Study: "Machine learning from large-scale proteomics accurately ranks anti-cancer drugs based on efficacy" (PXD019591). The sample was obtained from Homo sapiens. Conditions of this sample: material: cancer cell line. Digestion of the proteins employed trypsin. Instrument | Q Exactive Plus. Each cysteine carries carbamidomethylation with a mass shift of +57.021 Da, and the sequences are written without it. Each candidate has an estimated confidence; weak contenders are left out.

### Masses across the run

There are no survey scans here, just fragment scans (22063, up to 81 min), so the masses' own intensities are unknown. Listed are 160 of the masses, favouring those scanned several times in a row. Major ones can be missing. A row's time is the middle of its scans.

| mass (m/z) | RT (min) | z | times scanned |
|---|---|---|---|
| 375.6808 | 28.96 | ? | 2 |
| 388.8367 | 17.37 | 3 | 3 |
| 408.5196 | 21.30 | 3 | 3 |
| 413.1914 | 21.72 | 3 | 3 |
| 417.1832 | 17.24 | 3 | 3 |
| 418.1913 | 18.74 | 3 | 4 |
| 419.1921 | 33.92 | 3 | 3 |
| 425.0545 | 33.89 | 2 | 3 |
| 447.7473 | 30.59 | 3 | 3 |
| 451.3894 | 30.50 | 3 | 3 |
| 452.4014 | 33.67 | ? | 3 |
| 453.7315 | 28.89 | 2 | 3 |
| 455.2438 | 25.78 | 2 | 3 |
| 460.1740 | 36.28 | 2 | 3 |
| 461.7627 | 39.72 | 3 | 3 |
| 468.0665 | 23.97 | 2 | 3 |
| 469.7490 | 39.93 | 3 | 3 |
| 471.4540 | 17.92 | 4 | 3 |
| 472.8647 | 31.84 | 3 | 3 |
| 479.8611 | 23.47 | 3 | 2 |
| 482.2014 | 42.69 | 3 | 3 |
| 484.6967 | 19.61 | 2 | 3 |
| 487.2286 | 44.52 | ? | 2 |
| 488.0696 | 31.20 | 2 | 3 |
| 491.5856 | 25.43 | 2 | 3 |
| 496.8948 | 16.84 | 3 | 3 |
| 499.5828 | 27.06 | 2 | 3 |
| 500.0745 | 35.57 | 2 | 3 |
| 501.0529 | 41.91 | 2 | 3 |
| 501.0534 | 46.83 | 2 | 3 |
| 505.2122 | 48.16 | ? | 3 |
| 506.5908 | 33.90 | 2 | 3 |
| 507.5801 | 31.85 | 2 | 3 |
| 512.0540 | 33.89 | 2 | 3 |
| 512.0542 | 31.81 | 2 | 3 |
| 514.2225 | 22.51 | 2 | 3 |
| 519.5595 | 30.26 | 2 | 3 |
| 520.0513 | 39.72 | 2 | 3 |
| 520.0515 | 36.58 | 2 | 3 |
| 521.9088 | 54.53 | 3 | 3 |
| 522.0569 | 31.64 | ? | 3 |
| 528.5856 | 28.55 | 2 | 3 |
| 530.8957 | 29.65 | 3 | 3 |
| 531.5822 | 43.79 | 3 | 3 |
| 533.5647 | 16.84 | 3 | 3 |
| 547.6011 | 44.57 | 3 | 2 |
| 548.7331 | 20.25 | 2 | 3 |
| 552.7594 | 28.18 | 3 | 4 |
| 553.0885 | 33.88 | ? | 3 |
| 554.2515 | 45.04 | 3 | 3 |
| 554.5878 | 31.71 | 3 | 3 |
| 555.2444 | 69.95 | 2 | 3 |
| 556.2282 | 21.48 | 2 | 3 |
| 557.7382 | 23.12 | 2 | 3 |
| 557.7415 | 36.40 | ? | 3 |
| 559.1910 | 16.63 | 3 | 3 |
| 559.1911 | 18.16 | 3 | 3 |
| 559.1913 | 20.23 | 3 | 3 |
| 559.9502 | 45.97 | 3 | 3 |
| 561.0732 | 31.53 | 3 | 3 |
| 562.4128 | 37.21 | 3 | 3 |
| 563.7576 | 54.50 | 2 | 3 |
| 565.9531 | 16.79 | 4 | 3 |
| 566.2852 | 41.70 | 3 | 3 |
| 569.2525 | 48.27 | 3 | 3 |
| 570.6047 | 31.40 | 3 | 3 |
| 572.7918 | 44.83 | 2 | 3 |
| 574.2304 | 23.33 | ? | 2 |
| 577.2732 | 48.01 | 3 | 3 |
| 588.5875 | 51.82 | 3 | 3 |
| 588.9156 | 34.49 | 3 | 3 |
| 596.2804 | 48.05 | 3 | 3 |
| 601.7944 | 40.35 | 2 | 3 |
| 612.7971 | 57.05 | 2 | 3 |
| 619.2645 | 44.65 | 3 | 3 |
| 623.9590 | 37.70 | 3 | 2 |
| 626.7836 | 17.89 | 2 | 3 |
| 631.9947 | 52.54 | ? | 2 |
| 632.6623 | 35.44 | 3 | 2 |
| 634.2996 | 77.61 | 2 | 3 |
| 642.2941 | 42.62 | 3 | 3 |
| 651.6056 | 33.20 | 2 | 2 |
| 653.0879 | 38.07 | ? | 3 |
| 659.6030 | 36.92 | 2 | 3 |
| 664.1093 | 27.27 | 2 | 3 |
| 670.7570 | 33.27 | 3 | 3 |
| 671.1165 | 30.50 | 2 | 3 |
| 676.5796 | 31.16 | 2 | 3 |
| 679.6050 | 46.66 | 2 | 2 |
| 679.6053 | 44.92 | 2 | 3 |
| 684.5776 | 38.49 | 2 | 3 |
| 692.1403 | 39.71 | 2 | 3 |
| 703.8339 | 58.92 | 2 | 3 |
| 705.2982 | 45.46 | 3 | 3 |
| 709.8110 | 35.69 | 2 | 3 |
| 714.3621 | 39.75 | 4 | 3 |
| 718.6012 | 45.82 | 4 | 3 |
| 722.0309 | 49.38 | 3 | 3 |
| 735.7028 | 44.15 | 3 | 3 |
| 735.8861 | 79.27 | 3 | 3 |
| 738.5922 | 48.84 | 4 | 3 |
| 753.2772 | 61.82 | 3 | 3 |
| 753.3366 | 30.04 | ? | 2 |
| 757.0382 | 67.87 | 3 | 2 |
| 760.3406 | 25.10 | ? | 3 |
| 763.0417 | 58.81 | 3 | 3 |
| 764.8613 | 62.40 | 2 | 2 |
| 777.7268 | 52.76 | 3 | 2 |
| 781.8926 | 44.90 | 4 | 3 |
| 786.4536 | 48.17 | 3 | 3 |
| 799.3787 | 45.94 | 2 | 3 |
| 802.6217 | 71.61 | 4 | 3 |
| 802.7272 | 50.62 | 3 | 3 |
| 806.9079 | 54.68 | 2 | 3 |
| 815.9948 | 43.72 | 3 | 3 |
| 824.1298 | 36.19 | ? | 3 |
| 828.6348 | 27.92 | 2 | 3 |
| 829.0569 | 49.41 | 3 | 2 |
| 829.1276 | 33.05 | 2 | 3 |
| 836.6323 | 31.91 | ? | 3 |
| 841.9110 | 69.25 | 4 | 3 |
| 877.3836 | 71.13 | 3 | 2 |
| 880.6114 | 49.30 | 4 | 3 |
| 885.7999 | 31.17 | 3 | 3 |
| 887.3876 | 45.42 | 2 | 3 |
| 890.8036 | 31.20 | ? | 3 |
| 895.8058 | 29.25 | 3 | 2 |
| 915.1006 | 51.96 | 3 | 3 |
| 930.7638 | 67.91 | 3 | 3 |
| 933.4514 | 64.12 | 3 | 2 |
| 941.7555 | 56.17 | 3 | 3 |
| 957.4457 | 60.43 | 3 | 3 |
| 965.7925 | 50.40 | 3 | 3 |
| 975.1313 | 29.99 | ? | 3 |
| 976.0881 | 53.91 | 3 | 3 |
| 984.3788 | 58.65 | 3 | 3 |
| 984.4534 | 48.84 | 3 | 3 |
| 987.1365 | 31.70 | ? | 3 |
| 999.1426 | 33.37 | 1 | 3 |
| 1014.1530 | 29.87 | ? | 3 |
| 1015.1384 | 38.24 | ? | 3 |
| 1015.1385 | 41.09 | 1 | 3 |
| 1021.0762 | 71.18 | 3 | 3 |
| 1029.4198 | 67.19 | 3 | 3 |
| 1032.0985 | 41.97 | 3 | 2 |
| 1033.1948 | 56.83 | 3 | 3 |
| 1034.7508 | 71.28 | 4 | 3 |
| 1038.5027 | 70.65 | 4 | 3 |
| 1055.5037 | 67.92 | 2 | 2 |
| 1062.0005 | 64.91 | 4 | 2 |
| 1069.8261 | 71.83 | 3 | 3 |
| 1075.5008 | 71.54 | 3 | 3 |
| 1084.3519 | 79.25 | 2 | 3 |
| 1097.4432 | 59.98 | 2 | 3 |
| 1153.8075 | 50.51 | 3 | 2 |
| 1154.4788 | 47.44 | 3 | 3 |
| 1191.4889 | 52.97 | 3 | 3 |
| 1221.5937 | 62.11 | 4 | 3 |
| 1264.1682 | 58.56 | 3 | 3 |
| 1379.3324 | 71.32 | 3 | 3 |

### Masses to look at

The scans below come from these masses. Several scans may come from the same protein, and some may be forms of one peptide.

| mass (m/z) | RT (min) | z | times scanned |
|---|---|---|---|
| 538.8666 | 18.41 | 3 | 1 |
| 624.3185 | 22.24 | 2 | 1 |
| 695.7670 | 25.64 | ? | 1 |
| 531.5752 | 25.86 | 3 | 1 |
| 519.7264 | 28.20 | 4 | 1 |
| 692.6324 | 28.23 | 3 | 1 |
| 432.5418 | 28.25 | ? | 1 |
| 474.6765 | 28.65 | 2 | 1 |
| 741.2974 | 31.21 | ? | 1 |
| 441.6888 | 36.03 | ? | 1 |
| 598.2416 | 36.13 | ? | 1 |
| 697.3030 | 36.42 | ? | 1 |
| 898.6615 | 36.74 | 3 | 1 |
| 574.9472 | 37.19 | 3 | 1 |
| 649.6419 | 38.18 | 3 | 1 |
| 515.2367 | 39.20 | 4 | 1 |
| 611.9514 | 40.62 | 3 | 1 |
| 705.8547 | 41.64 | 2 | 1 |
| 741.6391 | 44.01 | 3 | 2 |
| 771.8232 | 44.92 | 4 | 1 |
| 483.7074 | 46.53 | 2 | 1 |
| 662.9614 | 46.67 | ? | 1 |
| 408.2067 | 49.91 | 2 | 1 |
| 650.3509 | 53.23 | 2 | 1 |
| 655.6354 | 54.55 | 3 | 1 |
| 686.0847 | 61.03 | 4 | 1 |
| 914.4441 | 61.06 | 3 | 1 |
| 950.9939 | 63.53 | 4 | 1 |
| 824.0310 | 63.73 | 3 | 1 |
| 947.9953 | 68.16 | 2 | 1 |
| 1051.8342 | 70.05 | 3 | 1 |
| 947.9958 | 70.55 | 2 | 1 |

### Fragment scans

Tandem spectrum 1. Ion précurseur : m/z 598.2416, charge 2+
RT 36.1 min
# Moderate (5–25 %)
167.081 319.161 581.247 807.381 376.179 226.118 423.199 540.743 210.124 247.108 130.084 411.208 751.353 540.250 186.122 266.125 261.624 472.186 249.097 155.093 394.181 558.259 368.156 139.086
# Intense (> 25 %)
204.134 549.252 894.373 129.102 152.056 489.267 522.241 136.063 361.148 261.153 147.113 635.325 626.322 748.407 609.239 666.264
Interpreted peaks:
y1-H2O+: 129.102
y1-NH3+: 130.084
y1+: 147.113
y2-H2O+: 186.122
y2+: 204.134
a2+: 247.108
internal QH: 266.125
y3+: 319.161
internal HGLD: 423.199
b4-H3PO4+: 472.186
y5+: 489.267
precursor-H3PO4++: 549.252
b5-H3PO4+: 609.239
y6+: 626.322
b6-H3PO4+: 666.264
b8-H3PO4+: 894.373
Best candidate: (pyro)-QYS(ph)QHGLDGK
Match confidence: high, 99%
Protein: Exocyst complex component 7 (EXOC7, Q9UPT5)

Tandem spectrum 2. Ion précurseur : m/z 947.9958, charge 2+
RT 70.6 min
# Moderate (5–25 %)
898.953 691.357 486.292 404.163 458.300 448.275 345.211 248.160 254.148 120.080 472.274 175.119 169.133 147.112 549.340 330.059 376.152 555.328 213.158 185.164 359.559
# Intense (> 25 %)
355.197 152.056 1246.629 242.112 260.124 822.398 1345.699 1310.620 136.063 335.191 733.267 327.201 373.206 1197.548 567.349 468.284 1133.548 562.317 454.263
Interpreted peaks:
y1+: 147.112
internal IV-CO: 185.164
internal IV: 213.158
b3-H2O+: 242.112
y2+: 248.160
b3+: 260.124
y3+: 335.191
a4+: 345.211
b4-H2O+: 355.197
b4+: 373.206
internal IDM(ox): 376.152
y4+: 448.275
b5-H2O+: 468.284
b5+: 486.292
y5+: 562.317
b6-H2O+: 567.349
y6+: 691.357
y7+: 822.398
y10-CH4SO+: 1133.548
y10+: 1197.548
y11-CH4SO+: 1246.629
y11+: 1310.620
y12-CH4SO+: 1345.699
Best candidate: TGTIIVIDM(ox)LMENISTK
Match confidence: high, 98%
Protein: Tyrosine-protein phosphatase non-receptor type 6 (PTPN6, P29350)

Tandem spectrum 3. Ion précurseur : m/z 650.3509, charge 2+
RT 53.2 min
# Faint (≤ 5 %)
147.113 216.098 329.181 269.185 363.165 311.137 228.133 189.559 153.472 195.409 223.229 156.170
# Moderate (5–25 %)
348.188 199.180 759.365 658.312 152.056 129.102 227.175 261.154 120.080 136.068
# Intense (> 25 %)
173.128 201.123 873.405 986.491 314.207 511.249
Interpreted peaks:
immonium F: 120.080
y1-H2O+: 129.102
y1+: 147.113
a2+: 173.128
internal LI-CO: 199.180
b2+: 201.123
internal NT: 216.098
internal LI: 227.175
internal IN: 228.133
y2+: 261.154
internal FY: 311.137
b3+: 314.207
internal INT: 329.181
y3+: 348.188
internal NTF: 363.165
y4+: 511.249
y5+: 658.312
y6+: 759.365
y7+: 873.405
y8+: 986.491
Best candidate: SLIINTFYSNK
Match confidence: high, 99%
Protein: Heat shock protein HSP 90-beta (HSP90AB1, P08238) (or a close relative)

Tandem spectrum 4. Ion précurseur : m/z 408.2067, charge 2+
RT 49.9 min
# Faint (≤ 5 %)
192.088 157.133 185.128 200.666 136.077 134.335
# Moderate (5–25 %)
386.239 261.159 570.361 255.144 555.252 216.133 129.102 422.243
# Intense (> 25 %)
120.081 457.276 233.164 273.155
Interpreted peaks:
immonium F: 120.081
y1-H2O+: 129.102
a2+: 233.164
b2+: 261.159
b4-H3PO4+: 457.276
b4+: 555.252
y6-H3PO4+: 570.361
Best candidate: FLLT(ph)GGK
Match confidence: high, 98%
Protein: Huntingtin (HTT, P42858)

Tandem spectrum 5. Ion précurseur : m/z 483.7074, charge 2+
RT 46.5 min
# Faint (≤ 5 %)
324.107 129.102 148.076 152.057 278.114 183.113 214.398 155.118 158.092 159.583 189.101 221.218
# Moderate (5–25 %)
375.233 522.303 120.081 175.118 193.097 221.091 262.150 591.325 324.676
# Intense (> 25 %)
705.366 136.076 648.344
Interpreted peaks:
immonium F: 120.081
immonium Y: 136.076
y1-NH3+: 158.092
y1+: 175.118
a2+: 193.097
b2+: 221.091
y2+: 262.150
b3+: 278.114
y6-H3PO4++: 324.676
y3+: 375.233
y4+: 522.303
y5-H3PO4+: 591.325
y6-H3PO4+: 648.344
y7-H3PO4+: 705.366
Best candidate: YGGS(ph)FLSR
Match confidence: high, 99%
Protein: IQ motif and SEC7 domain-containing protein 2 (IQSEC2, Q5JU85)

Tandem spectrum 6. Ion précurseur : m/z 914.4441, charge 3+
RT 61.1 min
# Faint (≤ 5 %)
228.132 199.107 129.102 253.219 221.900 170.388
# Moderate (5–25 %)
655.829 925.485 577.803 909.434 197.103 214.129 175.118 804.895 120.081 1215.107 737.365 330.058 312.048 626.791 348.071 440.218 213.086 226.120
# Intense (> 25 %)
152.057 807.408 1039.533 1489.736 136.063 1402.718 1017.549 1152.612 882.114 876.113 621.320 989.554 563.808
Interpreted peaks:
immonium F: 120.081
y1+: 175.118
b2-NH3+: 197.103
b2+: 214.129
internal LN: 228.132
b4+: 440.218
b11-H3PO4++: 577.803
b12-H3PO4++: 621.320
b11++: 626.791
y13-H2O++: 804.895
b8-H3PO4+: 807.408
y7+: 925.485
b10-H3PO4+: 1017.549
y8+: 1039.533
y9+: 1152.612
y11+: 1402.718
y12+: 1489.736
Best candidate: GRPEQLGS(ph)PLHSSYLNSFFQLQR
Match confidence: fairly high, 90%
Protein: Zinc finger CCHC domain-containing protein 24 (ZCCHC24, Q8N2G6)

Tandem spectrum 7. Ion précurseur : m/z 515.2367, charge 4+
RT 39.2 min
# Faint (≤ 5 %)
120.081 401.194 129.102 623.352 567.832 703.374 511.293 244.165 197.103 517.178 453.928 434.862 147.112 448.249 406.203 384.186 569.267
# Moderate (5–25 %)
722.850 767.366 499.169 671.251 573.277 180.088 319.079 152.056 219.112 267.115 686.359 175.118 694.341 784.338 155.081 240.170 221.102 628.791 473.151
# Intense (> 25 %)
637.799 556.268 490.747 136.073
Interpreted peaks:
immonium Y: 136.073
internal PG: 155.081
y1+: 175.118
b2-H3PO4+: 221.102
b2+: 319.079
y7++: 384.186
y4+: 406.203
y9++: 490.747
b4-H2O+: 499.169
b4+: 517.178
y10++: 556.268
y5+: 569.267
b6-H3PO4+: 573.277
y11-H2O++: 628.791
y11++: 637.799
b6+: 671.251
b7-H3PO4+: 686.359
y12++: 694.341
y13++: 722.850
y7+: 767.366
b7+: 784.338
Best candidate: HT(ph)PTPGIYMGRPTYGSSR
Match confidence: high, 99%
Protein: Transformer-2 protein homolog beta (TRA2B, P62995)

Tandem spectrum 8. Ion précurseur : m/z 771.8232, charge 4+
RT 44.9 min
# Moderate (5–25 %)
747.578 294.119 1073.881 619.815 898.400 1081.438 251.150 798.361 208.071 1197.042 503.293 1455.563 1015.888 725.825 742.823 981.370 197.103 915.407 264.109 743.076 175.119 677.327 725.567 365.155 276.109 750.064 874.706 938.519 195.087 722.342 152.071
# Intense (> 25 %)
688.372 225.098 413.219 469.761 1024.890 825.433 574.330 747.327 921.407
Interpreted peaks:
y1+: 175.119
a2+: 197.103
b2+: 225.098
internal LH: 251.150
b3-H3PO4+: 294.119
b4-H3PO4+: 365.155
y7++: 413.219
y8++: 469.761
y4+: 503.293
y5+: 574.330
y12++: 619.815
y13++: 677.327
y6+: 688.372
precursor-H3PO4++++: 747.327
precursor-H3PO4++++ isotope: 747.578
y26++++: 750.064
y21+++: 798.361
y7+: 825.433
y24+++: 898.400
y8+: 938.519
b19-H3PO4++: 1024.890
b19++: 1073.881
b20-H3PO4++: 1081.438
y21++: 1197.042
Best candidate: SHS(ph)ANDSEEFFREDDGGADLHNATNLR
Match confidence: fairly high, 85%
Protein: Uncharacterized protein KIAA0930 (KIAA0930, Q6ICG6)

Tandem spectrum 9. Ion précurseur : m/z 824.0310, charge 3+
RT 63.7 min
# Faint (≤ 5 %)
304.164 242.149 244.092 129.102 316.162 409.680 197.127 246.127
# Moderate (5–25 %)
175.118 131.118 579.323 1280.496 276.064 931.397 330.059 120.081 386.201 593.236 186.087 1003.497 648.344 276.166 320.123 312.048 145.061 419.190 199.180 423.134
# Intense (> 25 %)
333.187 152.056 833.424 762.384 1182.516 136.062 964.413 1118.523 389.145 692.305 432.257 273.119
Interpreted peaks:
immonium F: 120.081
internal SG: 145.061
y1+: 175.118
internal GQ: 186.087
internal QL: 242.149
a2+: 246.127
internal SGQ: 273.119
internal CD: 276.064
y2+: 276.166
internal FGV: 304.164
y3-NH3+: 316.162
internal DFG: 320.123
y3+: 333.187
internal SGQL: 386.201
b3+: 389.145
internal DFGV: 419.190
internal CDF: 423.134
y4+: 432.257
y5+: 579.323
b5+: 593.236
y6-H3PO4+: 648.344
b6+: 692.305
y7-H3PO4+: 762.384
y8-H3PO4+: 833.424
y8+: 931.397
b9+: 964.413
y11-H3PO4+: 1182.516
y11+: 1280.496
Best candidate: LCDFGVSGQLIDSM(ox)ANS(ph)FVGTR
Match confidence: high, 99%
Protein: Dual specificity mitogen-activated protein kinase kinase 2 (MAP2K2, P36507) (or a close relative)

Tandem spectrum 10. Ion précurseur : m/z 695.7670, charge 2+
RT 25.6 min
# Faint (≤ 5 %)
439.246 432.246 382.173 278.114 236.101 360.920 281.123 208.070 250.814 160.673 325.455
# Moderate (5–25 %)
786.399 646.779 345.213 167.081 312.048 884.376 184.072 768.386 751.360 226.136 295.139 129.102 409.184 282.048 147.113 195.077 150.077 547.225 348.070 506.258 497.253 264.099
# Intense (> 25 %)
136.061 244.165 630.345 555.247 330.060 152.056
Interpreted peaks:
y1-H2O+: 129.102
y1+: 147.113
b2-H3PO4+: 184.072
y2+: 244.165
b3-H3PO4+: 281.123
b2+: 282.048
y3+: 345.213
b4-H3PO4+: 409.184
y4+: 432.246
y10-H3PO4++: 506.258
y10++: 555.247
y6+: 630.345
precursor-H3PO4++: 646.779
y8-H3PO4+: 786.399
y8+: 884.376
Best candidate: NS(ph)PQSS(ph)PTSTPK
Match confidence: medium, 75%
Other contenders: NS(ph)PQS(ph)SPTSTPK (very low, 20%)
Protein: Influenza virus NS1A-binding protein (IVNS1ABP, Q9Y6Y0)

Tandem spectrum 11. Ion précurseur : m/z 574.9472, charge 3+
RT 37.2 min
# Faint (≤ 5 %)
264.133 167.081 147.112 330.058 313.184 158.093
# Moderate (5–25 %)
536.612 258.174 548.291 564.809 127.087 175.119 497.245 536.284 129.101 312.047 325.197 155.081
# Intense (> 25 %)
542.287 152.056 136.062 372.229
Interpreted peaks: nothing assigned
Best candidate: unknown

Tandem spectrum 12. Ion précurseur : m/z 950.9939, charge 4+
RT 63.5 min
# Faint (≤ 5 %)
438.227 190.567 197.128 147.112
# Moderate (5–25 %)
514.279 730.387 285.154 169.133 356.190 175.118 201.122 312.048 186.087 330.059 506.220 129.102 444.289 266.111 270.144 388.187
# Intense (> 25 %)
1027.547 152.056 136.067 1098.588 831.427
Interpreted peaks:
internal PV-CO: 169.133
y1+: 175.118
b2+: 186.087
internal PV: 197.128
internal SI: 201.122
b3+: 285.154
b4+: 356.190
b5-NH3+: 438.227
y4+: 444.289
y10++: 514.279
y7+: 730.387
y8+: 831.427
y10+: 1027.547
y11+: 1098.588
Best candidate: ANVAVVS(ph)GAPLQGQLVARPSSINYMVAPVTGNDVGIR
Match confidence: very low, 25%
Other contenders: ANVAVVSGAPLQGQLVARPSS(ph)INYMVAPVTGNDVGIR (very low, 20%); ANVAVVSGAPLQGQLVARPS(ph)SINYMVAPVTGNDVGIR (very low, 20%); ANVAVVSGAPLQGQLVARPSSINY(ph)MVAPVTGNDVGIR (very low, 15%)
Protein: Syntenin-1 (SDCBP, O00560)

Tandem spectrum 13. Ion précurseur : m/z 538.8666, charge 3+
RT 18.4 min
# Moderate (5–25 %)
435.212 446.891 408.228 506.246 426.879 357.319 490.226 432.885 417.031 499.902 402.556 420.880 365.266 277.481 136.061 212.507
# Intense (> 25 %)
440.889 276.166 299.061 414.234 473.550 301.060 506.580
Interpreted peaks: nothing assigned
Best candidate: no confident match

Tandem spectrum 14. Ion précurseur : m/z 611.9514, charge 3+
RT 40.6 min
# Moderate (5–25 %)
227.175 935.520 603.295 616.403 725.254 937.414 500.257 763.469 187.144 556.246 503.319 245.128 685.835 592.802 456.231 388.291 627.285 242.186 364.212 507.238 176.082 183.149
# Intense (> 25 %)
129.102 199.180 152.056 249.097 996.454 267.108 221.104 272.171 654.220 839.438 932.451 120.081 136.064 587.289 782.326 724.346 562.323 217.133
Interpreted peaks:
immonium F: 120.081
y1-H2O+: 129.102
y3+: 388.291
y4+: 503.319
b5-H3PO4+: 556.246
y5+: 616.403
b6-H3PO4+: 627.285
b5+: 654.220
b6+: 725.254
y6+: 763.469
y8+: 935.520
Best candidate: RNS(ph)SEASSGDFLDLKK
Match confidence: low, 50%
Other contenders: RNSS(ph)EASSGDFLDLKK (very low, 35%)
Protein: a variant or close relative of Jupiter microtubule associated homolog 1 (JPT1, Q9UK76)

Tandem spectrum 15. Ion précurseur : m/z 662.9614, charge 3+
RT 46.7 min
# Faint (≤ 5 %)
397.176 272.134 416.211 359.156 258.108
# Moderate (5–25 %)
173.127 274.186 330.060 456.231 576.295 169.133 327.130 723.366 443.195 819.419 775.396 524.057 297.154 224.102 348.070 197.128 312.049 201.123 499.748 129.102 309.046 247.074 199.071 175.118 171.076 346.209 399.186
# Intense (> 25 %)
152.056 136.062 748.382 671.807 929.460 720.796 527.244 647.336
Interpreted peaks:
y1-H2O+: 129.102
a2+: 173.127
b2+: 201.123
y3+: 346.209
internal TEQ: 359.156
b4-H3PO4+: 399.186
internal PVMD: 443.195
b5-H3PO4+: 527.244
y5+: 576.295
y6+: 647.336
b7-H3PO4+: 723.366
y7+: 748.382
y8+: 819.419
Best candidate: SLS(ph)EQPVMDTATATEQAK
Match confidence: medium, 70%
Other contenders: S(ph)LSEQPVMDTATATEQAK (very low, 25%)
Protein: Negative elongation factor E (NELFE, P18615)

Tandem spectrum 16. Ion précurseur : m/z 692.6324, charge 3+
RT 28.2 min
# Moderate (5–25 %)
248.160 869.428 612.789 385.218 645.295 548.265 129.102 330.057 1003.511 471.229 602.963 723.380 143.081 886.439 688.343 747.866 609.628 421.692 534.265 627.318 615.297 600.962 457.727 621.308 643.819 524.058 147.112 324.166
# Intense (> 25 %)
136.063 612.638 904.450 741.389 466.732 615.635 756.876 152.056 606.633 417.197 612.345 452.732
Interpreted peaks:
y1-H2O+: 129.102
y1+: 147.112
y2+: 248.160
y3+: 385.218
y7++: 452.732
y5+: 612.345
y10-H2O++: 615.297
y11++: 688.343
y6-H2O+: 723.380
y6+: 741.389
y12-H2O++: 747.866
y12++: 756.876
y7-H2O+: 886.439
y7+: 904.450
y8+: 1003.511
Best candidate: T(ph)S(ph)SKHKEDVYENLHTK
Match confidence: low, 40%
Other contenders: TS(ph)S(ph)KHKEDVYENLHTK (very low, 35%); T(ph)SS(ph)KHKEDVYENLHTK (very low, 25%)
Protein: Tyrosine-protein phosphatase non-receptor type 6 (PTPN6, P29350)

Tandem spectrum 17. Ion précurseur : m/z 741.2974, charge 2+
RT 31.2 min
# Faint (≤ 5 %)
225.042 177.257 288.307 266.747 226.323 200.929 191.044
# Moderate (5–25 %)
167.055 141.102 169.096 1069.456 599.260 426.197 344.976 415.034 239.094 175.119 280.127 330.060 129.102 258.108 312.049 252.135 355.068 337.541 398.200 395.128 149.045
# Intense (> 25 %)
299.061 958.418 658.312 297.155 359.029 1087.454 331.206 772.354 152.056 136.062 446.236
Interpreted peaks:
b2-H3PO4+: 169.096
y1+: 175.119
internal QE: 258.108
b3-H3PO4+: 297.155
y3+: 331.206
b3+: 395.128
b4-H3PO4+: 426.197
y4+: 446.236
y11-H2O++: 599.260
y6+: 658.312
y7+: 772.354
y9+: 958.418
y10-H2O+: 1069.456
y10+: 1087.454
Best candidate: S(ph)VQEGENPDDGVR
Match confidence: high, 99%
Protein: RNA-binding protein 34 (RBM34, P42696)

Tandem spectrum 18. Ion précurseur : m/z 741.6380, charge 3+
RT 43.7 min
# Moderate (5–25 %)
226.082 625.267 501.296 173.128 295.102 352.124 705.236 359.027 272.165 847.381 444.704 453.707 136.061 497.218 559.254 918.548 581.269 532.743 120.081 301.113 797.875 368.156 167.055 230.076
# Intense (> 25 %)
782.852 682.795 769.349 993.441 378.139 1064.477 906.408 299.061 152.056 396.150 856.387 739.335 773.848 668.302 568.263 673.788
Interpreted peaks:
immonium F: 120.081
b2-H2O+: 226.082
internal ND: 230.076
internal NDA: 301.113
y8-H2O++: 444.704
y8++: 453.707
y9++: 497.218
y10++: 532.743
y11-H2O++: 559.254
y11++: 568.263
y5+: 581.269
y6+: 668.302
y13-H2O++: 673.788
y13++: 682.795
y14++: 739.335
y7+: 769.349
y15-H2O++: 773.848
y15++: 782.852
y16-H2O++: 847.381
y16++: 856.387
y8+: 906.408
y9+: 993.441
y10+: 1064.477
Best candidate: ENS(ph)TFSINDAASHTSTMSSR
Match confidence: medium, 75%
Other contenders: ENST(ph)FSINDAASHTSTMSSR (very low, 15%); ENSTFS(ph)INDAASHTSTMSSR (very low, 5%)
Protein: Signal-induced proliferation-associated 1-like protein 1 (SIPA1L1, O43166)

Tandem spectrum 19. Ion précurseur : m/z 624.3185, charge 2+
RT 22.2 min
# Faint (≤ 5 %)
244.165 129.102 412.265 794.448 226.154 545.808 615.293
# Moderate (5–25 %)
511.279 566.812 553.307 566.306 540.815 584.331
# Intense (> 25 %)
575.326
Interpreted peaks: nothing assigned
Best candidate: not identified

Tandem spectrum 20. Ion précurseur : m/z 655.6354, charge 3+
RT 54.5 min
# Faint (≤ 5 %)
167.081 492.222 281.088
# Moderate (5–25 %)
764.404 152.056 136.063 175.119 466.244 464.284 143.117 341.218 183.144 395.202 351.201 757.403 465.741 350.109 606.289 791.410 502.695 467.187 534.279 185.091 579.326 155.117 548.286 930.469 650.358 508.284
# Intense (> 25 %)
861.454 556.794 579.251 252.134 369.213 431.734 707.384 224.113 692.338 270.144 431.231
Interpreted peaks:
a2+: 143.117
y1+: 175.119
y4+: 492.222
y5+: 579.251
y6+: 692.338
b7+: 791.410
Best candidate: VAPLWHSS(ph)SEVISMADR
Match confidence: very low, 30%
Other contenders: VAPLWHS(ph)SSEVISMADR (very low, 30%); VAPLWHSSS(ph)EVISMADR (very low, 30%)
Protein: Signal-induced proliferation-associated 1-like protein 1 (SIPA1L1, O43166)

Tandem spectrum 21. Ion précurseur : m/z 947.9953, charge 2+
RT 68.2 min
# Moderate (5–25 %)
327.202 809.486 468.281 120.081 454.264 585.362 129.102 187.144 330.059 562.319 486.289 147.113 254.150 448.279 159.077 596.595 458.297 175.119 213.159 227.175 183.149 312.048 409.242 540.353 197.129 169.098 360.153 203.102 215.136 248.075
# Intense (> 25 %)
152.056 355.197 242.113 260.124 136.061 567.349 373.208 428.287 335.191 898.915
The same precursor as scan 2, but 2 min earlier. The peaks in common include scan 2's b3+, b4+, b5+, y1+, y3+, y4+ and y5+.
Interpreted peaks:
y1-H2O+: 129.102
y1+: 147.113
b2+: 159.077
internal IV: 213.159
internal II: 227.175
b3-H2O+: 242.113
b3+: 260.124
y3+: 335.191
b4-H2O+: 355.197
b4+: 373.208
y4+: 448.279
a5+: 458.297
b5-H2O+: 468.281
b5+: 486.289
y5+: 562.319
b6-H2O+: 567.349
b6+: 585.362
Best candidate: TGTIIVIDM(ox)LMENISTK
Match confidence: low, 55%
Other contenders: TGTIIVIDMLM(ox)ENISTK (low, 45%)
Protein: Tyrosine-protein phosphatase non-receptor type 6 (PTPN6, P29350)

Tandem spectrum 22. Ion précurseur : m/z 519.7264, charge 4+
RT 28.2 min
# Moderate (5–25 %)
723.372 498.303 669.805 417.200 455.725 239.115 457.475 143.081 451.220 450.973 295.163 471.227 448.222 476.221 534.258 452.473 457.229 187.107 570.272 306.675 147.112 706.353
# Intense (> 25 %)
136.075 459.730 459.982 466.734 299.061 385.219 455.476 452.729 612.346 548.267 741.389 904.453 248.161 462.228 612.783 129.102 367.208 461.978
Interpreted peaks:
y1-H2O+: 129.102
immonium Y: 136.075
y1+: 147.112
y2+: 248.161
y5++: 306.675
y3-H2O+: 367.208
y3+: 385.219
y7++: 452.729
y4+: 498.303
y5+: 612.346
y6-H2O+: 723.372
y6+: 741.389
y7+: 904.453
Best candidate: TS(ph)S(ph)KHKEDVYENLHTK
Match confidence: low, 45%
Other contenders: T(ph)S(ph)SKHKEDVYENLHTK (very low, 25%); T(ph)SS(ph)KHKEDVYENLHTK (very low, 20%)
Protein: Tyrosine-protein phosphatase non-receptor type 6 (PTPN6, P29350)

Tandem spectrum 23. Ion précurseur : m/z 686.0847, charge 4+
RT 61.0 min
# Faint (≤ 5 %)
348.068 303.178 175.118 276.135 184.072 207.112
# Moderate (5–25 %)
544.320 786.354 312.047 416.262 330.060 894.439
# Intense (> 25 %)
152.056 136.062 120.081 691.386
Interpreted peaks:
immonium F: 120.081
y1+: 175.118
b5-NH3++: 276.135
y2+: 303.178
y3+: 416.262
y4+: 544.320
y5+: 691.386
b14-H2O++: 786.354
Best candidate: GRPEQLGS(ph)PLHSSYLNSFFQLQR
Match confidence: very low, 25%
Other contenders: QQAHLRSHM(ox)AEESKNEYAAQLQR (very low, 15%); GRPEQLGSPLHSSYLNS(ph)FFQLQR (very low, 5%); GRPEQLGSPLHSS(ph)YLNSFFQLQR (very low, 5%)
Protein: Zinc finger CCHC domain-containing protein 24 (ZCCHC24, Q8N2G6), if the peptide is right

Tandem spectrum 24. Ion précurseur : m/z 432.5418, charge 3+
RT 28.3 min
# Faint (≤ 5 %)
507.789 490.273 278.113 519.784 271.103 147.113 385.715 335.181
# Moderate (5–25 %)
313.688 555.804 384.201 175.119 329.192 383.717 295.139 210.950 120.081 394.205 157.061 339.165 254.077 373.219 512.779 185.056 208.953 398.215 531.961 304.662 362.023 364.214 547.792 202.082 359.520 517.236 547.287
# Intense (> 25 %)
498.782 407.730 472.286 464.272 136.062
Interpreted peaks:
y1+: 175.119
b2-NH3+: 185.056
b2+: 202.082
b3-H3PO4+: 271.103
y5++: 313.688
y6++: 364.214
y3+: 373.219
y7++: 407.730
y8++: 464.272
y9-H3PO4++: 498.782
y10-H3PO4++: 555.804
Best candidate: SNS(ph)LSTPRPTR
Match confidence: high, 99%
Protein: Centrosomal protein of 170 kDa protein B (CEP170B, Q9Y4F5)

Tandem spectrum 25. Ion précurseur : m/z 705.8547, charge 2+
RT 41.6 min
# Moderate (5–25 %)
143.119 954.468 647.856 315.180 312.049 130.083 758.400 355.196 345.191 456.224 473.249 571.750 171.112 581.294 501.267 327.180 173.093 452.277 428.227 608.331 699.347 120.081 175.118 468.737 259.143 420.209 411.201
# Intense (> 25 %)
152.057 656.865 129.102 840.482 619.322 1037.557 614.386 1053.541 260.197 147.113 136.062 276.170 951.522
Interpreted peaks:
immonium F: 120.081
y1-H2O+: 129.102
internal AV-CO: 143.119
y1+: 147.113
internal AV: 171.112
b2-NH3+: 259.143
y2+: 260.197
b2+: 276.170
b3-H3PO4+: 345.191
internal PSAV: 355.196
b4-H3PO4+: 473.249
internal PEPSAV: 581.294
y6+: 614.386
precursor-H3PO4++: 656.865
b6-H3PO4+: 699.347
y8+: 840.482
y9-NH3+: 951.522
b9-H3PO4+: 954.468
y10-H3PO4+: 1037.557
b10-H3PO4+: 1053.541
Best candidate: KFS(ph)QPEPSAVLK
Match confidence: high, 99%
Protein: PML-RARA-regulated adapter molecule 1 (PRAM1, Q96QH2)

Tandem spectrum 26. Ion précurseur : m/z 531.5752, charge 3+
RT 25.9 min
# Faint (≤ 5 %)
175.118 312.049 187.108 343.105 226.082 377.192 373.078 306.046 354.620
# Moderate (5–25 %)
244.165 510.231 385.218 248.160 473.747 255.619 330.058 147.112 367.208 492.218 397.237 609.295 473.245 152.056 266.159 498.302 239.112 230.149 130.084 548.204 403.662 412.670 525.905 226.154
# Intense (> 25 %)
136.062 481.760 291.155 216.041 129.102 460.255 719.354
Interpreted peaks:
y1-H2O+: 129.102
y1-NH3+: 130.084
y1+: 147.112
immonium Y(ph): 216.041
y2-H2O+: 230.149
y2+: 248.160
b4++: 255.619
b2+: 266.159
a3+: 367.208
b3-H2O+: 377.192
y3+: 385.218
b4-H2O+: 492.218
y4+: 498.302
b4+: 510.231
precursor-NH3+++: 525.905
b8++: 548.204
b5+: 609.295
Best candidate: HKEDVY(ph)ENLHTK
Match confidence: high, 99%
Protein: Tyrosine-protein phosphatase non-receptor type 6 (PTPN6, P29350)

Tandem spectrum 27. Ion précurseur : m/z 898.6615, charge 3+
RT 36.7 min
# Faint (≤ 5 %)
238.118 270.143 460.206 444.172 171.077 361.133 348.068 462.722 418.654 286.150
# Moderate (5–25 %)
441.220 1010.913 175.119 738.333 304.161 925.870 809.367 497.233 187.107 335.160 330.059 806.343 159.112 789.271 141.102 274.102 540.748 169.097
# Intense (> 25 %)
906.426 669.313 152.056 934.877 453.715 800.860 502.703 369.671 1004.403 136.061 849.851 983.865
Interpreted peaks:
a2+: 159.112
b2-H2O+: 169.097
y1+: 175.119
b2+: 187.107
b3-H2O+: 270.143
internal TGD: 274.102
y2-H2O+: 286.150
y2+: 304.161
y5++: 335.160
internal STGD: 361.133
y6-H3PO4++: 369.671
y3+: 441.220
y8-H3PO4++: 453.715
b5+: 460.206
y9-H3PO4++: 497.233
y8++: 502.703
y10-H3PO4++: 540.748
y5+: 669.313
y6-H3PO4+: 738.333
y15-H3PO4++: 806.343
y7-H3PO4+: 809.367
y8-H3PO4+: 906.426
y17-H3PO4++: 934.877
y17++: 983.865
y8+: 1004.403
Best candidate: VSTGDTS(ph)PCGTEEDSSPAS(ph)PMHER
Match confidence: fairly high, 90%
Other contenders: VSTGDT(ph)SPCGTEEDSSPAS(ph)PMHER (very low, 10%)
Protein: Uncharacterized protein KIAA0930 (KIAA0930, Q6ICG6)

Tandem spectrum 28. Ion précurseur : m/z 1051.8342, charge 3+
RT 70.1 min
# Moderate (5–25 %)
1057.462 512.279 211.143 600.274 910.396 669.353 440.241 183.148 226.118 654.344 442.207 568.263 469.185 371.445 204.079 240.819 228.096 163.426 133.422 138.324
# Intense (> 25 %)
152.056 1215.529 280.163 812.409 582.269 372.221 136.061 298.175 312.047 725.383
Interpreted peaks:
a2+: 204.079
internal PLS-H2O: 280.163
internal PLS: 298.175
y3+: 372.221
b4+: 442.207
y5-H3PO4+: 512.279
b6-H2O+: 582.269
b6+: 600.274
y8-H3PO4+: 725.383
y9+: 910.396
y10+: 1057.462
y12+: 1215.529
Best candidate: CAPLSAPTSAAASPLSAAAATAASFSAAAAS(ph)PQK
Match confidence: low, 60%
Protein: Akirin-2 (AKIRIN2, Q53H80), if the peptide is right

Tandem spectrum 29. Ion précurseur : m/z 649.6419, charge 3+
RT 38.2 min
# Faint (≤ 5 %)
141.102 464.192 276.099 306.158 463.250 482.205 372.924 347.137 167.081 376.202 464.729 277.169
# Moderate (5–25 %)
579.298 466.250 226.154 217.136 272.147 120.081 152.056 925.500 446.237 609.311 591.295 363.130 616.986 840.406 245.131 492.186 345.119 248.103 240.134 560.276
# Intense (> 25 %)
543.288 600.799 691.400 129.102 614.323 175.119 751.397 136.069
Interpreted peaks:
immonium F: 120.081
y1+: 175.119
b3-H3PO4+: 240.134
y5++: 272.147
internal HAP: 306.158
y7++: 376.202
y4+: 446.237
y5+: 543.288
y6+: 614.323
precursor-H3PO4+++: 616.986
y7+: 751.397
Best candidate: LGS(ph)VTHVTSFSHAPPSSR
Match confidence: very low, 35%
Other contenders: LGSVTHVTS(ph)FSHAPPSSR (very low, 20%); LGSVTHVTSFS(ph)HAPPSSR (very low, 15%); LGSVTHVT(ph)SFSHAPPSSR (very low, 10%)
Protein: Smoothelin (SMTN, P53814), if the peptide is right

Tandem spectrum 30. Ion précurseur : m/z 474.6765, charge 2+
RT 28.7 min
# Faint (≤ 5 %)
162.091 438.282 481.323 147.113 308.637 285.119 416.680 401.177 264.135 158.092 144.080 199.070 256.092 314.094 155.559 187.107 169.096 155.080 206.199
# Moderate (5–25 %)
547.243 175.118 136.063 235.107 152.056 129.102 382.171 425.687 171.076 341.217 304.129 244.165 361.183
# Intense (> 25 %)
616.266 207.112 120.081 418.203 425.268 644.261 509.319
Interpreted peaks:
immonium F: 120.081
y1-NH3+: 158.092
y1+: 175.118
a2+: 207.112
b2+: 235.107
b3-H3PO4+: 304.129
y6-H3PO4++: 308.637
y3+: 361.183
y7-H3PO4++: 382.171
y4-NH3+: 401.177
y4+: 418.203
precursor-H3PO4++: 425.687
y5+: 547.243
y6-H3PO4+: 616.266
Best candidate: SFS(ph)EGGER
Match confidence: high, 99%
Protein: mRNA decay activator protein ZFP36L1 (ZFP36L1, Q07352)

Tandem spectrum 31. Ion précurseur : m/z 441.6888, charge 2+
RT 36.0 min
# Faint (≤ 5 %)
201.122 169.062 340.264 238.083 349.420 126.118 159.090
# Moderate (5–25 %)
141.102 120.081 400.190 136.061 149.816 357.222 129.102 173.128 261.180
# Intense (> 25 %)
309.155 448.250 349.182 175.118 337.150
Interpreted peaks:
b2+: 169.062
y1+: 175.118
b3-H3PO4+: 238.083
b4-H3PO4+: 337.150
y3+: 349.182
y4+: 448.250
Best candidate: (pyro)-QGS(ph)VVSSR
Match confidence: high, 99%
Protein: FERM domain-containing protein 8 (FRMD8, Q9BZ67)

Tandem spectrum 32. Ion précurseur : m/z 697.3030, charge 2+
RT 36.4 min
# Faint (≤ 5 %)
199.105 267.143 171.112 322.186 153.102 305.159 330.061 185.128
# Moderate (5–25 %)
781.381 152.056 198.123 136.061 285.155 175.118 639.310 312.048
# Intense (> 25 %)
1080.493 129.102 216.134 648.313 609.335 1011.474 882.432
Interpreted peaks:
y1+: 175.118
b2-H2O+: 198.123
b2-NH3+: 199.105
b2+: 216.134
b3-H3PO4+: 285.155
y2-NH3+: 305.159
y2+: 322.186
y5+: 609.335
precursor-H3PO4++: 648.313
y7+: 781.381
y8+: 882.432
y9+: 1011.474
y10-H3PO4+: 1080.493
Best candidate: SKS(ph)ETGDSSIFR
Match confidence: high, 98%
Protein: Signal-induced proliferation-associated 1-like protein 1 (SIPA1L1, O43166)

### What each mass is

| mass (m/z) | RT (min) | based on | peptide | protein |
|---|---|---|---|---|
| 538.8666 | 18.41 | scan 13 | unknown | - |
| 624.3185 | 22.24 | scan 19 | unknown | - |
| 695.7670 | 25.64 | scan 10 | NS(ph)PQSS(ph)PTSTPK (site uncertain) | IVNS1ABP |
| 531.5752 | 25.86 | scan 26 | HKEDVY(ph)ENLHTK | PTPN6 |
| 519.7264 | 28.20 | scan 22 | TS(ph)S(ph)KHKEDVYENLHTK (site uncertain) | PTPN6 |
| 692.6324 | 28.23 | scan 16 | T(ph)S(ph)SKHKEDVYENLHTK (site uncertain) | PTPN6 |
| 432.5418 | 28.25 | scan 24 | SNS(ph)LSTPRPTR | CEP170B |
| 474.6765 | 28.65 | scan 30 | SFS(ph)EGGER | ZFP36L1 |
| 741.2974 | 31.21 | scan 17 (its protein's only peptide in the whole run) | S(ph)VQEGENPDDGVR | RBM34 (rests on one peptide) |
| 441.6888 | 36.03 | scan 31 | (pyro)-QGS(ph)VVSSR | FRMD8 |
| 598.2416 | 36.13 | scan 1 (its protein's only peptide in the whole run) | (pyro)-QYS(ph)QHGLDGK | EXOC7 (rests on one peptide) |
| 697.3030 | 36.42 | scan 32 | SKS(ph)ETGDSSIFR | SIPA1L1 |
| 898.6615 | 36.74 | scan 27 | VSTGDTS(ph)PCGTEEDSSPAS(ph)PMHER (site uncertain) | KIAA0930 |
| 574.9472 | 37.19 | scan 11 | unknown | - |
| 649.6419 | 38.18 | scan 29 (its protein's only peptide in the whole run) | LGS(ph)VTHVTSFSHAPPSSR (only a guess) | SMTN, if the peptide is right (rests on one peptide) |
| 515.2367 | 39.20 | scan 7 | HT(ph)PTPGIYMGRPTYGSSR | TRA2B |
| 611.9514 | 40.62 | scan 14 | RNS(ph)SEASSGDFLDLKK (site uncertain) | a variant or close relative of JPT1 |
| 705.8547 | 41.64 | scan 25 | KFS(ph)QPEPSAVLK | PRAM1 |
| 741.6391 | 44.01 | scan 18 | ENS(ph)TFSINDAASHTSTMSSR (site uncertain) | SIPA1L1 |
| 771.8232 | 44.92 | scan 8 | SHS(ph)ANDSEEFFREDDGGADLHNATNLR | KIAA0930 |
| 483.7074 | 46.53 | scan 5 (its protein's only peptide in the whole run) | YGGS(ph)FLSR | IQSEC2 (rests on one peptide) |
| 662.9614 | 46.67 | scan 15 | SLS(ph)EQPVMDTATATEQAK (site uncertain) | NELFE |
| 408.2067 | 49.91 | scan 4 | FLLT(ph)GGK | HTT |
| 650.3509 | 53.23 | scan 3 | SLIINTFYSNK | HSP90AB1 (or a close relative) |
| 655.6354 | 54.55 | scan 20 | VAPLWHSS(ph)SEVISMADR (site uncertain) | SIPA1L1 |
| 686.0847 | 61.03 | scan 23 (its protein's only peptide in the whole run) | GRPEQLGS(ph)PLHSSYLNSFFQLQR (only a guess) | ZCCHC24, if the peptide is right (rests on one peptide) |
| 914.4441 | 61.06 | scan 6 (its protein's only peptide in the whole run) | GRPEQLGS(ph)PLHSSYLNSFFQLQR | ZCCHC24 (rests on one peptide) |
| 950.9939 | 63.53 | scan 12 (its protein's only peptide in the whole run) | ANVAVVS(ph)GAPLQGQLVARPSSINYMVAPVTGNDVGIR (site uncertain) | SDCBP (rests on one peptide) |
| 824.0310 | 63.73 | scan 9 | LCDFGVSGQLIDSM(ox)ANS(ph)FVGTR | MAP2K2 (or a close relative) |
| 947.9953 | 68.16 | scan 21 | TGTIIVIDM(ox)LMENISTK (site uncertain) | PTPN6 |
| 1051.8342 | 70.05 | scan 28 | CAPLSAPTSAAASPLSAAAATAASFSAAAAS(ph)PQK (uncertain) | AKIRIN2, if the peptide is right |
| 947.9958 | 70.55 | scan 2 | TGTIIVIDM(ox)LMENISTK | PTPN6 |

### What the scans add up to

- Scans 2, 16, 21, 22 and 26: 3 peptides of Tyrosine-protein phosphatase non-receptor type 6 (PTPN6, P29350). These scans cover residues 460-476 and 555-570 of its 595 residues.
- Scans 8 and 27: 2 peptides of Uncharacterized protein KIAA0930 (KIAA0930, Q6ICG6). These scans cover residues 261-284 and 322-348 of its 404 residues.
- Scans 18, 20 and 32: 3 peptides of Signal-induced proliferation-associated 1-like protein 1 (SIPA1L1, O43166). These scans cover residues 286-297, 1359-1375 and 1410-1429 of its 1804 residues.